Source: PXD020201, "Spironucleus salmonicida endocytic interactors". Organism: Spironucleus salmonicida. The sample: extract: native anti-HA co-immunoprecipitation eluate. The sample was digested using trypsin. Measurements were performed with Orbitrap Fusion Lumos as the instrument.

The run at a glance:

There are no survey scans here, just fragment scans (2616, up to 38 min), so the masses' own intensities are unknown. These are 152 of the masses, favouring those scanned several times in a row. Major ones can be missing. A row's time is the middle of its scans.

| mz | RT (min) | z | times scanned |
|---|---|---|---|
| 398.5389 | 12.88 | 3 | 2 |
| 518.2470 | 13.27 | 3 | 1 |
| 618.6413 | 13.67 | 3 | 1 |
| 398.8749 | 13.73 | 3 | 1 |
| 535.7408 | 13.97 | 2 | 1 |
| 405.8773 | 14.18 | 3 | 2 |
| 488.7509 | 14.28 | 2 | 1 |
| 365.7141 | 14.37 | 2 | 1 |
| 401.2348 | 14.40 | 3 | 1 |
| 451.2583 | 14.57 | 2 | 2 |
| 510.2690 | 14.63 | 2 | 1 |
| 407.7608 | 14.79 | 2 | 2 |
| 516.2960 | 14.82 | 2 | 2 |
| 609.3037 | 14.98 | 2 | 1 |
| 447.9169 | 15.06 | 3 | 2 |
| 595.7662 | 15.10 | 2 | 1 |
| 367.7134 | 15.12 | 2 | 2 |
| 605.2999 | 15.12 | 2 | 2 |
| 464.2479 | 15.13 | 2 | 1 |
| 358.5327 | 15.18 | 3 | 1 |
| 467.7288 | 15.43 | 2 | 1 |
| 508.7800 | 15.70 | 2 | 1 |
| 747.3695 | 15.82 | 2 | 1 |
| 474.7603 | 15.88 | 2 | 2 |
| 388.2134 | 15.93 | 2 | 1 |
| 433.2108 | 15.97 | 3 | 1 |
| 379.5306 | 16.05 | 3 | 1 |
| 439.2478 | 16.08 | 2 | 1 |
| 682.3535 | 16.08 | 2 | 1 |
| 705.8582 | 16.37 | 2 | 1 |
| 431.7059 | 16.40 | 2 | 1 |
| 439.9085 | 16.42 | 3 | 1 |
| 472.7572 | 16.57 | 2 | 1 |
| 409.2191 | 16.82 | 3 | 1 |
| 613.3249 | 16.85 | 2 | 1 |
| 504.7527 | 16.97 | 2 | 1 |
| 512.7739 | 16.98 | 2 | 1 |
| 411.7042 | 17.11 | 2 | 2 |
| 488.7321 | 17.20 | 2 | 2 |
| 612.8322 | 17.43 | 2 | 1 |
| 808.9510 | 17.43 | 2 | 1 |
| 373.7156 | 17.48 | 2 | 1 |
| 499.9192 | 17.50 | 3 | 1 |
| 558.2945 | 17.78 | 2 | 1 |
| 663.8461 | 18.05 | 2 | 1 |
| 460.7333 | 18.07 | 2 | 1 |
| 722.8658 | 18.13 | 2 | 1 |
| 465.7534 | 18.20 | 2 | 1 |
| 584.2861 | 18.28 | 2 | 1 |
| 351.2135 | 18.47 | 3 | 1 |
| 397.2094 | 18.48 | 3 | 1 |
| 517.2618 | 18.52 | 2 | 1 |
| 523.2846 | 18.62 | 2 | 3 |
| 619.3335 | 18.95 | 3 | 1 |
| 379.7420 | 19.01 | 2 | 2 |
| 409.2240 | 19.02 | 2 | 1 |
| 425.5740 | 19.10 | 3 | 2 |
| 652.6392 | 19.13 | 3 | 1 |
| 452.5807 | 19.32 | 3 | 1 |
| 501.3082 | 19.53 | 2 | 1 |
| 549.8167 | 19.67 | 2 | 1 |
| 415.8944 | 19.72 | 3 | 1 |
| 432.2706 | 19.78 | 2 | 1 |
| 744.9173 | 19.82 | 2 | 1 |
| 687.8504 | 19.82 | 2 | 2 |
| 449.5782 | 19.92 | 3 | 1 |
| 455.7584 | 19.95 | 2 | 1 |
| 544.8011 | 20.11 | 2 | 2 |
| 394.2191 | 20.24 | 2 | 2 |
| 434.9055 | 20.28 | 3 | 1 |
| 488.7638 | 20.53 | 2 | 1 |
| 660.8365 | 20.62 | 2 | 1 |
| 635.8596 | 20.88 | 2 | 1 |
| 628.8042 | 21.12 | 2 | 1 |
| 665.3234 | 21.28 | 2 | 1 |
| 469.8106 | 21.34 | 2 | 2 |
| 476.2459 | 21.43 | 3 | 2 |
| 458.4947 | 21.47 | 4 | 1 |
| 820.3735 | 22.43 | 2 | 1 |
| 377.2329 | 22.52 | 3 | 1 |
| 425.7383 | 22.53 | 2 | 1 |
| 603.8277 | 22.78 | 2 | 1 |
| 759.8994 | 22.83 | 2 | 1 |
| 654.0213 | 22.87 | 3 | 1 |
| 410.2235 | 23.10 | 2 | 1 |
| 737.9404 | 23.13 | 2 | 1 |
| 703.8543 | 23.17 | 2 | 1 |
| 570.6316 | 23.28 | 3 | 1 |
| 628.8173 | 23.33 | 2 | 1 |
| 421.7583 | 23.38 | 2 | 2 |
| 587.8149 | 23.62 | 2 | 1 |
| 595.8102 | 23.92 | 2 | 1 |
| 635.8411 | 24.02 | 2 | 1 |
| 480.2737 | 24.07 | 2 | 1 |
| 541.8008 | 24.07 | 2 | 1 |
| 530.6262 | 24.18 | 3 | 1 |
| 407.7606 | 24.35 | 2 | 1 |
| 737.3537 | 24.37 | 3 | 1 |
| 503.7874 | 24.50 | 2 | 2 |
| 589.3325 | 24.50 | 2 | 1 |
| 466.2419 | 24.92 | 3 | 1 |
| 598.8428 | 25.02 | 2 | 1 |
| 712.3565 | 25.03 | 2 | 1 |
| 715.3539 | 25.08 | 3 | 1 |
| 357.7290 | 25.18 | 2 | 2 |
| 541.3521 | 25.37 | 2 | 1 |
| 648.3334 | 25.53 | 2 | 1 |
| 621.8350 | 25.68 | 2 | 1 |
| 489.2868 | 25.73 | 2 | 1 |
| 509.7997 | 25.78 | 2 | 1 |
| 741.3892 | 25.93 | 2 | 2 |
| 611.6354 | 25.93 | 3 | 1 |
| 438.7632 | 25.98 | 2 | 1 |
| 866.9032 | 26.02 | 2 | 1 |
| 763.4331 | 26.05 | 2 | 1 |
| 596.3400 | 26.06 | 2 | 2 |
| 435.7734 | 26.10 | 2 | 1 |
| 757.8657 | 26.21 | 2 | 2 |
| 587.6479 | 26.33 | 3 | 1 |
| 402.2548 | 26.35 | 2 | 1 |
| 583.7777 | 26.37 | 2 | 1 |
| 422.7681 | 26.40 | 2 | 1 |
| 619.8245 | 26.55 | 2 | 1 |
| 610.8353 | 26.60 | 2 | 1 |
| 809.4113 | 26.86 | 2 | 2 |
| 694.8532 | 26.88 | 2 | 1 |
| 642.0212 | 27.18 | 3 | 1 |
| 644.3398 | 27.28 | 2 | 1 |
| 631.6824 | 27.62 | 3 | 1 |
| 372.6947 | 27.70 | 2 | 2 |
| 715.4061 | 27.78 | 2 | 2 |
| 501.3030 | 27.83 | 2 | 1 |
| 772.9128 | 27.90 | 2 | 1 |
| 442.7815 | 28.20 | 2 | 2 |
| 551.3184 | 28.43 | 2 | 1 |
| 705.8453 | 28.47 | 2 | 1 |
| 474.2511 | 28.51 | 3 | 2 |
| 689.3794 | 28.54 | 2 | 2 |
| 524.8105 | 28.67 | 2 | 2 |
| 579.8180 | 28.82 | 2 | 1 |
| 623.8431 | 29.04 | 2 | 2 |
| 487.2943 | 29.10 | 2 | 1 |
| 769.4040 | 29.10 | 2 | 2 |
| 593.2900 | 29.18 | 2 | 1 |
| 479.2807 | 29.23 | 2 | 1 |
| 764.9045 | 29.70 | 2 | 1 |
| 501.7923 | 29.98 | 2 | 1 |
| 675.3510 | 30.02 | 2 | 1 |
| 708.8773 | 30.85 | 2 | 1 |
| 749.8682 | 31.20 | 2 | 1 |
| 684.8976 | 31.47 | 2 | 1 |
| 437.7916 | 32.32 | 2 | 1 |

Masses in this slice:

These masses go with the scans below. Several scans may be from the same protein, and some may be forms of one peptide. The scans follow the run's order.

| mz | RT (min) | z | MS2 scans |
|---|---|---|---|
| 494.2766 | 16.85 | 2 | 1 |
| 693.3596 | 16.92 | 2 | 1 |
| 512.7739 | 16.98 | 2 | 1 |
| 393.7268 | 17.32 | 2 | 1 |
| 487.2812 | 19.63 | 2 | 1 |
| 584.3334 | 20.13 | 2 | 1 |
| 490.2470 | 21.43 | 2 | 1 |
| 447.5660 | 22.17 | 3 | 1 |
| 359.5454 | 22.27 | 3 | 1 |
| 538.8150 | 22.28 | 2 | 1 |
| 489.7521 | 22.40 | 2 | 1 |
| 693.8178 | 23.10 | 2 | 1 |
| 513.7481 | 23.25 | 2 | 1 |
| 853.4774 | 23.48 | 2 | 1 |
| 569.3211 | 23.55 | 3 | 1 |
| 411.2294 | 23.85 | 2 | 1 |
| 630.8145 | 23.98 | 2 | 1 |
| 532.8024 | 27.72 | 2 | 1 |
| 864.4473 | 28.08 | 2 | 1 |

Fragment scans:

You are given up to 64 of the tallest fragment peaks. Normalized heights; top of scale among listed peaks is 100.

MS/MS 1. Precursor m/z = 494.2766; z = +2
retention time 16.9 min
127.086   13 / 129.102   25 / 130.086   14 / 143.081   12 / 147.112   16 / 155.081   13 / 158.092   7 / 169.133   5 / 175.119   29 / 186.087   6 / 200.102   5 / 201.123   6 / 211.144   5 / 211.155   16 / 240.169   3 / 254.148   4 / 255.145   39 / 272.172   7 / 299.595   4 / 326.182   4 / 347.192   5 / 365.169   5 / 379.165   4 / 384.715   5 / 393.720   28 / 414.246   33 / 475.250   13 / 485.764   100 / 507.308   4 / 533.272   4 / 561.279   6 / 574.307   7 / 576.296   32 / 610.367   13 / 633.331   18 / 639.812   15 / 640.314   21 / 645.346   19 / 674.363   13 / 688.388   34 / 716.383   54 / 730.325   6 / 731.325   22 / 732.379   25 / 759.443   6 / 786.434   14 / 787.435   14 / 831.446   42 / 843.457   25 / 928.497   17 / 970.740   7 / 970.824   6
Ions assigned: y1 at 175.12, y2 at 272.17, y4 at 414.25, y8 at 732.38, y9 at 831.45, b6 at 574.31, b7 at 645.35, b8 at 716.38, y1-NH3 at 158.09, y2-NH3 at 255.15, y3-NH3 at 326.18, a8 at 688.39, parent-NH3^2+ at 485.76, int. AA at 143.08
Peptide call: RVGGGFAAPR [confident, 99%]
Protein: Cilia- and flagella-associated protein 52 (SS50377_17913, V6LPE6)

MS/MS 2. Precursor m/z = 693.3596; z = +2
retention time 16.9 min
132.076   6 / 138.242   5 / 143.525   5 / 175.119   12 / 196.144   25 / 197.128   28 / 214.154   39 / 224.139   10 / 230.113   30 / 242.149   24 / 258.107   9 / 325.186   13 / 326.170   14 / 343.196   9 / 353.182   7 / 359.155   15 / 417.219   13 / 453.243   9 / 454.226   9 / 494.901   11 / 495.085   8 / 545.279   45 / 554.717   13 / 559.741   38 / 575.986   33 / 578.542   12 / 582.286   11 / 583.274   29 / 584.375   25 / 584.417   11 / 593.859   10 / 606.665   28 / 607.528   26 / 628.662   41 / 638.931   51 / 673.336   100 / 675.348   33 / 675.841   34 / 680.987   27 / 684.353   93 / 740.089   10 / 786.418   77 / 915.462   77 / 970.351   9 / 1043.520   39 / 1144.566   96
Ions assigned: y1 at 175.12, y3 at 417.22, y4 at 545.28, y5 at 673.34, y6 at 786.42, y7 at 915.46, y8 at 1043.52, y9 at 1144.57, b2 at 242.15, b3 at 343.20, b2-H2O at 224.14, b3-H2O at 325.19, b3-NH3 at 326.17, b4-H2O at 453.24, b4-NH3 at 454.23, b5-H2O at 582.29, b5-NH3 at 583.27, a2 at 214.15, parent-H2O^2+ at 684.35, int. TQ at 230.11, int. QE at 258.11, int. TQE at 359.16
Peptide call: QLTQEIQQNQR [confident, 99%]
Protein: Kinase (SS50377_18486, V6LCH9)

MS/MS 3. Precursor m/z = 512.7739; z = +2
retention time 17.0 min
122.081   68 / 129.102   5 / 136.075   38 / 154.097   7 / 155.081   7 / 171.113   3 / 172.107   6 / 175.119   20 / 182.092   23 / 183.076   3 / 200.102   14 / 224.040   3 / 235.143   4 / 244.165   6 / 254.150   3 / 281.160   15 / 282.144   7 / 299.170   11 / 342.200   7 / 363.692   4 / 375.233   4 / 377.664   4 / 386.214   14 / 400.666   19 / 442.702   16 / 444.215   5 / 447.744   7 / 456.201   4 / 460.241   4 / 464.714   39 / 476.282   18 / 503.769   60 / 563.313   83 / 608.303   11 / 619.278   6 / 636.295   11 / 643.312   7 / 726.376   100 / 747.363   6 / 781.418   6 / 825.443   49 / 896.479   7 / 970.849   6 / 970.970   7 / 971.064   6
Ions assigned: y1 at 175.12, y3 at 375.23, y4 at 476.28, y5 at 563.31, y6 at 726.38, y6^2+ at 363.69, y7 at 825.44, y8 at 896.48, b2 at 200.10, b3 at 299.17, b2-H2O at 182.09, b2-NH3 at 183.08, b3-H2O at 281.16, b3-NH3 at 282.14, a2 at 172.11, parent-H2O^2+ at 503.77, int. AV at 171.11, imm(Y) at 136.08
Peptide call: QAVYSTTVR [confident, 99%]
Protein: Kinase (SS50377_18486, V6LCH9)

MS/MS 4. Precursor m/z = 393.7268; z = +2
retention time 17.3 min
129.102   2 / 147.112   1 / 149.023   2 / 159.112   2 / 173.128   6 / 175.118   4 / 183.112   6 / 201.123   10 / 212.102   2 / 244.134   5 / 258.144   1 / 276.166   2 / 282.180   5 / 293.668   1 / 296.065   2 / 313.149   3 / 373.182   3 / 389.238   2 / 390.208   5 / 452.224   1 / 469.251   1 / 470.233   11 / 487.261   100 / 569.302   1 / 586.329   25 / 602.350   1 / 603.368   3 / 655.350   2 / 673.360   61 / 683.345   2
Ions assigned: y1 at 175.12, y2 at 276.17, y3 at 390.21, y4 at 487.26, y4^2+ at 244.13, y5 at 586.33, y5^2+ at 293.67, y6 at 673.36, b2 at 201.12, y3-NH3 at 373.18, y4-H2O at 469.25, y4-NH3 at 470.23, y5-NH3 at 569.30, y6-H2O at 655.35, b2-H2O at 183.11, b3-H2O at 282.18, a2 at 173.13, int. PN at 212.10, int. PNT at 313.15
Peptide call: ISVPNTR [confident, 99%]
Protein: Cilia- and flagella-associated protein 52 (SS50377_17913, V6LPE6)

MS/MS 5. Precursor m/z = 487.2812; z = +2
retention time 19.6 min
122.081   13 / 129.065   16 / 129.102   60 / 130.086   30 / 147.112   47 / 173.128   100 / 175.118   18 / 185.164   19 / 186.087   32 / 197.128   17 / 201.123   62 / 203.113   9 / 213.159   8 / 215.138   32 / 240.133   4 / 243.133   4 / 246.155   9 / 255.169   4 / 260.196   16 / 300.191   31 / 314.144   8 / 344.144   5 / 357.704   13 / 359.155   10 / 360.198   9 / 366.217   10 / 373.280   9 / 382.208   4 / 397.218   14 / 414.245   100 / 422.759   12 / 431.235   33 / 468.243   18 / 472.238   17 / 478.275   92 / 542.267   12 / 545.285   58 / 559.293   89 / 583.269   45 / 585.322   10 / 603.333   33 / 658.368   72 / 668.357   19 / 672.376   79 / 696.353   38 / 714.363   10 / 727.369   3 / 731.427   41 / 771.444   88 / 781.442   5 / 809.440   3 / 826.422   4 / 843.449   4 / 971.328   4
Ions assigned: y1 at 147.11, y2 at 260.20, y3 at 373.28, y5 at 603.33, y6 at 731.43, y6^2+ at 366.22, y7^2+ at 422.76, b2 at 243.13, b6 at 714.36, y1-H2O at 129.10, y1-NH3 at 130.09, y5-H2O at 585.32, y6-NH3^2+ at 357.70, y7-NH3^2+ at 414.25, b4-H2O at 468.24, b5-H2O at 583.27, b6-H2O at 696.35, b7-H2O at 809.44, a2 at 215.14, parent-H2O^2+ at 478.28, int. DDI at 344.14, int. KDD at 359.16, int. LKDD at 472.24
Peptide call: ELKDDIIK [fairly confident, 95%]
Protein: Cilia- and flagella-associated protein 52 (SS50377_17913, V6LPE6)

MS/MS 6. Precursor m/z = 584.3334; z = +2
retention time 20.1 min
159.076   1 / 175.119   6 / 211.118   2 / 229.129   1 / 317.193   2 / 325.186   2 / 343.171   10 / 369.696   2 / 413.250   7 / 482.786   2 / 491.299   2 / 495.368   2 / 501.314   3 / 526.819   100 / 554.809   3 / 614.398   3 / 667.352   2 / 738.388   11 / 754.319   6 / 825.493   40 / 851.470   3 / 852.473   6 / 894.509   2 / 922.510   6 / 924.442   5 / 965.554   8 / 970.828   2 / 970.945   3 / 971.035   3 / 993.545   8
Ions assigned: y1 at 175.12, y3 at 317.19, y5 at 501.31, y6 at 614.40, y8 at 825.49, y8^2+ at 413.25, y9^2+ at 491.30, y10^2+ at 526.82, b3 at 343.17, b6 at 667.35, b7 at 738.39, b7^2+ at 369.70, b8 at 851.47, b9 at 922.51, b10 at 993.55, y2-NH3 at 229.13, y9-NH3^2+ at 482.79, a2 at 159.08, a9 at 894.51, a10 at 965.55, int. PNI at 325.19
Peptide call: DARPNIALAAR [confident, 99%]
Protein: Coatomer beta subunit (SS50377_15416, V6LV94)

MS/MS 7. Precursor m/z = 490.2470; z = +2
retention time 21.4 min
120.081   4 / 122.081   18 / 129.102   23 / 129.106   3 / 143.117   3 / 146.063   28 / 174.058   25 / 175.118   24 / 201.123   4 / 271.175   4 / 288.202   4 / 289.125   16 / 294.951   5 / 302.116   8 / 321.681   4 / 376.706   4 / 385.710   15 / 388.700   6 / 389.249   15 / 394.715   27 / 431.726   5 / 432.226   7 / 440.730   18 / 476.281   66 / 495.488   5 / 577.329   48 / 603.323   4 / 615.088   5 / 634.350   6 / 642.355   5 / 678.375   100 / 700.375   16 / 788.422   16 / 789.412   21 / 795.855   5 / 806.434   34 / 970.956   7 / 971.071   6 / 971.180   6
Ions assigned: y1 at 175.12, y2 at 288.20, y3 at 389.25, y4 at 476.28, y5 at 577.33, y6 at 678.38, y7 at 806.43, b1 at 174.06, b2 at 302.12, y2-NH3 at 271.18, y7-H2O at 788.42, y7-NH3 at 789.41, y7-H2O^2+ at 394.72, a1 at 146.06
Peptide call: [+42.0106]-MQTTSTLR [confident, 99%]
Protein: Coatomer beta subunit (SS50377_15416, V6LV94)

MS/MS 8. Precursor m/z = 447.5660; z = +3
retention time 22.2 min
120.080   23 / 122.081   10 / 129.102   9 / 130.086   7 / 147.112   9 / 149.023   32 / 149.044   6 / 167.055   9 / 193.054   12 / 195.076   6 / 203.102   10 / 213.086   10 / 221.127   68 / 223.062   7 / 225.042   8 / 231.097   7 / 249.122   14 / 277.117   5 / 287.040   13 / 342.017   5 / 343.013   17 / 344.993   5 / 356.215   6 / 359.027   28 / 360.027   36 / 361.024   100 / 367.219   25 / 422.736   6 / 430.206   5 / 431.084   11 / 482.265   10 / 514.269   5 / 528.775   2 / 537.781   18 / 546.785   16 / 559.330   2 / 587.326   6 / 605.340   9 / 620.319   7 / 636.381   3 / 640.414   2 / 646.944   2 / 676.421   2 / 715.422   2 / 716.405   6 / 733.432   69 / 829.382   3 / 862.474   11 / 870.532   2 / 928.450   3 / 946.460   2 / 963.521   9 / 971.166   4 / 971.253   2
Ions assigned: y1 at 147.11, y5 at 636.38, y6 at 733.43, y6^2+ at 367.22, y7 at 862.47, y8 at 963.52, y8^2+ at 482.27, y9^2+ at 546.79, y10^2+ at 620.32, b2 at 249.12, y1-H2O at 129.10, y1-NH3 at 130.09, y6-H2O at 715.42, y6-NH3 at 716.41, y7-H2O^2+ at 422.74, y9-H2O^2+ at 537.78, a2 at 221.13, int. ET-CO at 203.10, int. ET-H2O at 213.09, int. ET at 231.10, int. FE at 277.12, int. PFRSV at 587.33, imm(F) at 120.08
Peptide call: TFETEPFRSVK [confident, 99%]
Protein: Coatomer beta subunit (SS50377_15416, V6LV94)

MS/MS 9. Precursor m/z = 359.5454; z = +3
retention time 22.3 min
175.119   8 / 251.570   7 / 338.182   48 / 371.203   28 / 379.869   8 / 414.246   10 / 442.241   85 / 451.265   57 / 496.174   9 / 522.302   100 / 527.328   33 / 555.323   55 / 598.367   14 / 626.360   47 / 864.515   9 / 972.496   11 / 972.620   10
Ions assigned: y1 at 175.12, y2 at 338.18, y3 at 451.27, y4 at 522.30, b3 at 371.20, b4 at 442.24, b5 at 555.32, b6 at 626.36, a4 at 414.25, a5 at 527.33, a6 at 598.37
Peptide call: VRDALALYR [confident, 99%]
Protein: Coatomer beta subunit (SS50377_15416, V6LV94)

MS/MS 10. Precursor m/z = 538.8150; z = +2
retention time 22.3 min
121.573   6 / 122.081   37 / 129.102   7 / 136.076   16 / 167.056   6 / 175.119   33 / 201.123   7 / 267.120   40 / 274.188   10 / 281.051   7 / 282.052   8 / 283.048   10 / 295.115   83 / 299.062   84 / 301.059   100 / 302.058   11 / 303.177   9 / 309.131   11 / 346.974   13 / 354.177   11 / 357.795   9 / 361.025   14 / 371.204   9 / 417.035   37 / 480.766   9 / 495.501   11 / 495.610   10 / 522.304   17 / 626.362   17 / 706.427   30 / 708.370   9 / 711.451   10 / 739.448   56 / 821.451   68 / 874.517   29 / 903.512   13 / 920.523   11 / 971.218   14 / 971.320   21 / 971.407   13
Same neutral mass as scan 9, at another charge and at about the same time. Recurring here: that scan's b3, b6, y1 and y4.
Ions assigned: y1 at 175.12, y4 at 522.30, y6 at 706.43, y7 at 821.45, b3 at 371.20, b6 at 626.36, b7 at 739.45, y8-NH3^2+ at 480.77, b3-NH3 at 354.18, a7 at 711.45, imm(Y) at 136.08
Peptide call: VRDALALYR [confident, 99%]
Protein: Coatomer beta subunit (SS50377_15416, V6LV94)

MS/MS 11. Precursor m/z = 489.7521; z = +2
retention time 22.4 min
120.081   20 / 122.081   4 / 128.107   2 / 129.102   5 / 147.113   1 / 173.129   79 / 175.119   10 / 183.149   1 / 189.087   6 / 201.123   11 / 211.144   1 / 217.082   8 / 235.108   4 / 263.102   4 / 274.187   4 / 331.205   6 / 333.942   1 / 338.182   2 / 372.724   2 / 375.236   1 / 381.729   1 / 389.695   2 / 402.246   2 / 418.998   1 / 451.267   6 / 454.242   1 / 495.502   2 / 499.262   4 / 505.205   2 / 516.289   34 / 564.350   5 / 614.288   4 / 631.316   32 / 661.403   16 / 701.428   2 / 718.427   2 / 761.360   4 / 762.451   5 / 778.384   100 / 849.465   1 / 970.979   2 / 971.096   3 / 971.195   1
Ions assigned: y1 at 175.12, y2 at 274.19, y3 at 402.25, y4 at 516.29, y5 at 631.32, y6 at 778.38, y6^2+ at 389.70, b2 at 201.12, y4-NH3 at 499.26, y5-NH3 at 614.29, y6-NH3 at 761.36, a2 at 173.13, int. FD-CO at 235.11, int. FD at 263.10, int. FDNQ at 505.21, imm(F) at 120.08
Peptide call: SIFDNQVR [fairly confident, 95%]
Protein: Cilia- and flagella-associated protein 52 (SS50377_17913, V6LPE6)

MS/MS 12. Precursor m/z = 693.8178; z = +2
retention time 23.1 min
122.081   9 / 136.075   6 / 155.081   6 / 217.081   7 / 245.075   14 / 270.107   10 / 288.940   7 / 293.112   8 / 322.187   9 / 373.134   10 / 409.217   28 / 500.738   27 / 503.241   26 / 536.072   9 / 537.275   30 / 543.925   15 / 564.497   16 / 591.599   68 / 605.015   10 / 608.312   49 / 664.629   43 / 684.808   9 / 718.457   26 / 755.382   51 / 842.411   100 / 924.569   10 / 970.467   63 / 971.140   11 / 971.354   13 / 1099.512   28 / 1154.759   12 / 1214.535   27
Ions assigned: y2 at 322.19, y3 at 409.22, y4 at 537.28, y5 at 608.31, y6 at 755.38, y7 at 842.41, y8 at 970.47, y9 at 1099.51, y10 at 1214.54, b2-H2O at 155.08, b3-H2O at 270.11, parent-H2O^2+ at 684.81, int. TD at 217.08, int. DE at 245.08, int. DEQ at 373.13
Peptide call: ATDEQSFAQSFR [confident, 99%]
Protein: Uncharacterized protein (SS50377_11697, V6M4E2)

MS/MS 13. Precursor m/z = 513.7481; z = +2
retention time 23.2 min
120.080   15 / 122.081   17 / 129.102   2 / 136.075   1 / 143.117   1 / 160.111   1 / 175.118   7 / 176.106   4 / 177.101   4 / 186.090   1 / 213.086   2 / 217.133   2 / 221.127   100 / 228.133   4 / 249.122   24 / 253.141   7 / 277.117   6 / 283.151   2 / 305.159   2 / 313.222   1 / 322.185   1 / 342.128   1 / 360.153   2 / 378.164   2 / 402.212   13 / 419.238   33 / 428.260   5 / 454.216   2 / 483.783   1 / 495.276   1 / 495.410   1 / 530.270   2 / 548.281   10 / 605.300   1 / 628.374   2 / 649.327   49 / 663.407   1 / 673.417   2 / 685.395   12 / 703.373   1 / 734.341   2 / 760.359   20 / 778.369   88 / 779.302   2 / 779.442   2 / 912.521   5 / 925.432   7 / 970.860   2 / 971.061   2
Relative to scan 8, this peptide measures about 314.19 Da lighter. Recurring here: scan 8's b2. Moved by the same mass: scan 8's y5 to 322.19 (y2 here), y6 to 419.24 (y3 here), y7 to 548.28 (y4 here), y8 to 649.33 (y5 here).
Ions assigned: y1 at 175.12, y2 at 322.19, y3 at 419.24, y4 at 548.28, y5 at 649.33, y6 at 778.37, y7 at 925.43, b2 at 249.12, b3 at 378.16, y2-NH3 at 305.16, y3-NH3 at 402.21, y4-H2O at 530.27, y6-H2O at 760.36, y7-H2O^2+ at 454.22, b3-H2O at 360.15, a2 at 221.13, int. FE at 277.12, imm(F) at 120.08
Peptide call: TFETEPFR [confident, 99%]
Protein: Coatomer beta subunit (SS50377_15416, V6LV94)

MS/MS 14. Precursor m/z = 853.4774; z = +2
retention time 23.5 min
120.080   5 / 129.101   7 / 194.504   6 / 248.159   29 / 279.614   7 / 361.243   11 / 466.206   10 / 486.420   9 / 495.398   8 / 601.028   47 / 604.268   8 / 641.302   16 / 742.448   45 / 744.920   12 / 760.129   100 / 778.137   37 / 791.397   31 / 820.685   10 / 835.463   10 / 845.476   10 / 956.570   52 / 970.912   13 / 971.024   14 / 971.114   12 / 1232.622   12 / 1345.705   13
Ions assigned: y2 at 248.16, y3 at 361.24, y9 at 956.57, b13 at 1232.62, b14 at 1345.71, y1-H2O at 129.10, b7-H2O at 604.27, imm(F) at 120.08
Peptide call: AFGGSTTKPNASLIITK [fairly confident, 90%]
Protein: Cilia- and flagella-associated protein 52 (SS50377_17913, V6LPE6)

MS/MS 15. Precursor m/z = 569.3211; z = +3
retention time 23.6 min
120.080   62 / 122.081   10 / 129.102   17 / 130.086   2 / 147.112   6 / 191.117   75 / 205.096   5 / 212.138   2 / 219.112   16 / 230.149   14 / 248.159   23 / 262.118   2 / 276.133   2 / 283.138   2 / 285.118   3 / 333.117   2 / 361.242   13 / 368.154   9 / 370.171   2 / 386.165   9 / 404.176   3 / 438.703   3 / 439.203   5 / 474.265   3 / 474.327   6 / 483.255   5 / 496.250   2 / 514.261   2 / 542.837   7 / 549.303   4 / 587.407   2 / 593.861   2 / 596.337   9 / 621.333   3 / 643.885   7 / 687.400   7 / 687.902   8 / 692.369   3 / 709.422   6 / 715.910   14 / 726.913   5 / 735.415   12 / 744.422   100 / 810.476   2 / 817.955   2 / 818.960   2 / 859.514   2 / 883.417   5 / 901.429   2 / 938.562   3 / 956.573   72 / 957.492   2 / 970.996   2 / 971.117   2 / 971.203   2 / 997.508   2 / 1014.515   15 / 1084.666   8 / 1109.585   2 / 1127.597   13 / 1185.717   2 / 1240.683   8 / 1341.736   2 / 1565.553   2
Same neutral mass as scan 14, at another charge and at about the same time. Shared peaks include scan 14's y2, y3 and y9.
Ions assigned: y1 at 147.11, y2 at 248.16, y3 at 361.24, y4 at 474.33, y5 at 587.41, y8 at 859.51, y9 at 956.57, y10 at 1084.67, y10^2+ at 542.84, y11 at 1185.72, y12^2+ at 643.89, y13^2+ at 687.40, y14^2+ at 715.91, y15^2+ at 744.42, y16^2+ at 817.96, b2 at 219.11, b3 at 276.13, y1-H2O at 129.10, y1-NH3 at 130.09, y2-H2O at 230.15, y9-H2O at 938.56, y15-H2O^2+ at 735.42, a2 at 191.12, int. FG at 205.10, int. FGG at 262.12, int. PNA at 283.14, int. PNAS at 370.17, int. PNASL at 483.26, int. PNASLI at 596.34, imm(F) at 120.08, y13^2+ isotope at 687.90
Peptide call: AFGGSTTKPNASLIITK [confident, 99%]
Protein: Cilia- and flagella-associated protein 52 (SS50377_17913, V6LPE6)

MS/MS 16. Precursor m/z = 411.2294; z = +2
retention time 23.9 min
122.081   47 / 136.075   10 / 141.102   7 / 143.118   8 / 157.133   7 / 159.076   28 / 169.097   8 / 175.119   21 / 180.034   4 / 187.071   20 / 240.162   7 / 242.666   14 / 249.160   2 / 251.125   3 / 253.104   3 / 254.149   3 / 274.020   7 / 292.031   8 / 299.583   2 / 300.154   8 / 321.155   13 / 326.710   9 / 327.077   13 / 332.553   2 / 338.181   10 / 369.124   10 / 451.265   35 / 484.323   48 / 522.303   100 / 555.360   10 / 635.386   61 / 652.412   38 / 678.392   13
Against scan 9, this peptide measures about 255.17 Da lighter. Recurring here: scan 9's y1, y2, y3 and y4. Shifted by that mass: that scan's b4 to 187.07 (b2 here), b5 to 300.15 (b3 here).
Ions assigned: y1 at 175.12, y2 at 338.18, y3 at 451.27, y4 at 522.30, y5 at 635.39, b2 at 187.07, b3 at 300.15, y2-NH3 at 321.16, a2 at 159.08, imm(Y) at 136.08
Peptide call: DALALYR [fairly confident, 90%]
Protein: Coatomer beta subunit (SS50377_15416, V6LV94)

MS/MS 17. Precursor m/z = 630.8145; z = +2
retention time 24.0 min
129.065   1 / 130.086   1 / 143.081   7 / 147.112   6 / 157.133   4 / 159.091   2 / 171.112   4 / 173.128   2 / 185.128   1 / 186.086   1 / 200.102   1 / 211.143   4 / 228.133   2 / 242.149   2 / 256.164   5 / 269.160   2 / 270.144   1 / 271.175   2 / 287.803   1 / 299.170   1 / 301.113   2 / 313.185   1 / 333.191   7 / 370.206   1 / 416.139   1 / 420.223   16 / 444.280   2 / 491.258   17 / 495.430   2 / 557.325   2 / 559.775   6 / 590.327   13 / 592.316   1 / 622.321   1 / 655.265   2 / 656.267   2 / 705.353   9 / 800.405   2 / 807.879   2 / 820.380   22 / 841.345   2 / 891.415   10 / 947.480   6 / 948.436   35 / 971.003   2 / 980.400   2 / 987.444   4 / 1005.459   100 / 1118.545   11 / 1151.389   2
Ions assigned: y1 at 147.11, y2 at 333.19, y3 at 420.22, y4 at 491.26, y5 at 590.33, y6 at 705.35, y7 at 820.38, y8 at 891.42, y9 at 948.44, y10 at 1005.46, y11 at 1118.55, y11^2+ at 559.78, b2 at 143.08, b3 at 256.16, b4 at 313.19, b5 at 370.21, y1-NH3 at 130.09, y10-H2O at 987.44, int. GA at 129.07, int. AL-CO at 157.13, int. LG at 171.11, int. AL at 185.13, int. GGA at 186.09, int. LGG at 228.13, int. ALG at 242.15, int. ALGG at 299.17, int. GGAD at 301.11, imm(W) at 159.09
Peptide call: AALGGADDVASWK [confident, 99%]
Protein: Coatomer beta subunit (SS50377_15416, V6LV94)

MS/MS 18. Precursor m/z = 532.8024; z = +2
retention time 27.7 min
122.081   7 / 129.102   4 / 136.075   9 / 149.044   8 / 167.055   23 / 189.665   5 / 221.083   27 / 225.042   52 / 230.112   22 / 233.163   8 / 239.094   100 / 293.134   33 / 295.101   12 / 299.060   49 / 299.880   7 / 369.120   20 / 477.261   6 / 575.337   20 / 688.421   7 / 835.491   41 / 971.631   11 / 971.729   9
Ions assigned: y5 at 575.34, y6 at 688.42, y7 at 835.49, b2 at 230.11, y1-H2O at 129.10
Peptide call: TQFILDVTK [fairly confident, 90%]
Protein: Kinase (SS50377_18486, V6LCH9)

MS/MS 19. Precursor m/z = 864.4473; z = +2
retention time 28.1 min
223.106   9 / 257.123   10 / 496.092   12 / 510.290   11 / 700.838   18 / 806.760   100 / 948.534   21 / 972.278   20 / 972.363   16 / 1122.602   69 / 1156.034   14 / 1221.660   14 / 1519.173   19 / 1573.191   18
Ions assigned: y4 at 510.29, y8 at 948.53, y10 at 1122.60, y11 at 1221.66, a2 at 223.11
Peptide call: SYQQVSSPEVISYLK [fairly confident, 90%]
Protein: Uncharacterized protein (SS50377_11697, V6M4E2)

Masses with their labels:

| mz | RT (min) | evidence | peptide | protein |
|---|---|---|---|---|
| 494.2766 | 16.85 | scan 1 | RVGGGFAAPR | Cilia- and flagella-associated protein 52 (V6LPE6) |
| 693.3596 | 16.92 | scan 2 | QLTQEIQQNQR | Kinase (V6LCH9) |
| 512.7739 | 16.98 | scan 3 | QAVYSTTVR | Kinase (V6LCH9) |
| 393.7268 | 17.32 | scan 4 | ISVPNTR | Cilia- and flagella-associated protein 52 (V6LPE6) |
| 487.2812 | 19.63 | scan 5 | ELKDDIIK | Cilia- and flagella-associated protein 52 (V6LPE6) |
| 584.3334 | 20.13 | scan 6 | DARPNIALAAR | Coatomer beta subunit (V6LV94) |
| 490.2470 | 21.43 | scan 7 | [+42.0106]-MQTTSTLR | Coatomer beta subunit (V6LV94) |
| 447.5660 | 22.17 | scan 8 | TFETEPFRSVK | Coatomer beta subunit (V6LV94) |
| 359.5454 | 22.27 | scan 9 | VRDALALYR | Coatomer beta subunit (V6LV94) |
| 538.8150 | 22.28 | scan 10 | VRDALALYR | Coatomer beta subunit (V6LV94) |
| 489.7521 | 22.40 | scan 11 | SIFDNQVR | Cilia- and flagella-associated protein 52 (V6LPE6) |
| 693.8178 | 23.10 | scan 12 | ATDEQSFAQSFR | Uncharacterized protein (V6M4E2) |
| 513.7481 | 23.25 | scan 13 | TFETEPFR | Coatomer beta subunit (V6LV94) |
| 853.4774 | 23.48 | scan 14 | AFGGSTTKPNASLIITK | Cilia- and flagella-associated protein 52 (V6LPE6) |
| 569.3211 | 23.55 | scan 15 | AFGGSTTKPNASLIITK | Cilia- and flagella-associated protein 52 (V6LPE6) |
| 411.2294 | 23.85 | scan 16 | DALALYR | Coatomer beta subunit (V6LV94) |
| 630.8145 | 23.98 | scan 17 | AALGGADDVASWK | Coatomer beta subunit (V6LV94) |
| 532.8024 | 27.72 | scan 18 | TQFILDVTK | Kinase (V6LCH9) |
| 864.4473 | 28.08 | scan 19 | SYQQVSSPEVISYLK | Uncharacterized protein (V6M4E2) |

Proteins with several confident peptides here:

- Scans 1, 4, 5, 11, 14 and 15: 5 peptides of Cilia- and flagella-associated protein 52 (SS50377_17913, V6LPE6). These scans cover residues 70-79, 82-98, 265-272, 389-396 and 493-499 of its 751 residues.
- Scans 2, 3 and 18: 3 peptides of Kinase (SS50377_18486, V6LCH9). These scans cover residues 102-110, 647-657 and 807-815 of its 1191 residues.
- Scans 6, 7, 8, 9, 10, 13, 16 and 17: 7 peptides of Coatomer beta subunit (SS50377_15416, V6LV94). These scans cover residues 1-8, 381-391, 731-739, 766-776 and 797-809 of its 819 residues.
- Scans 12 and 19: 2 peptides of Uncharacterized protein (SS50377_11697, V6M4E2). These scans cover residues 53-67 and 77-88 of its 676 residues.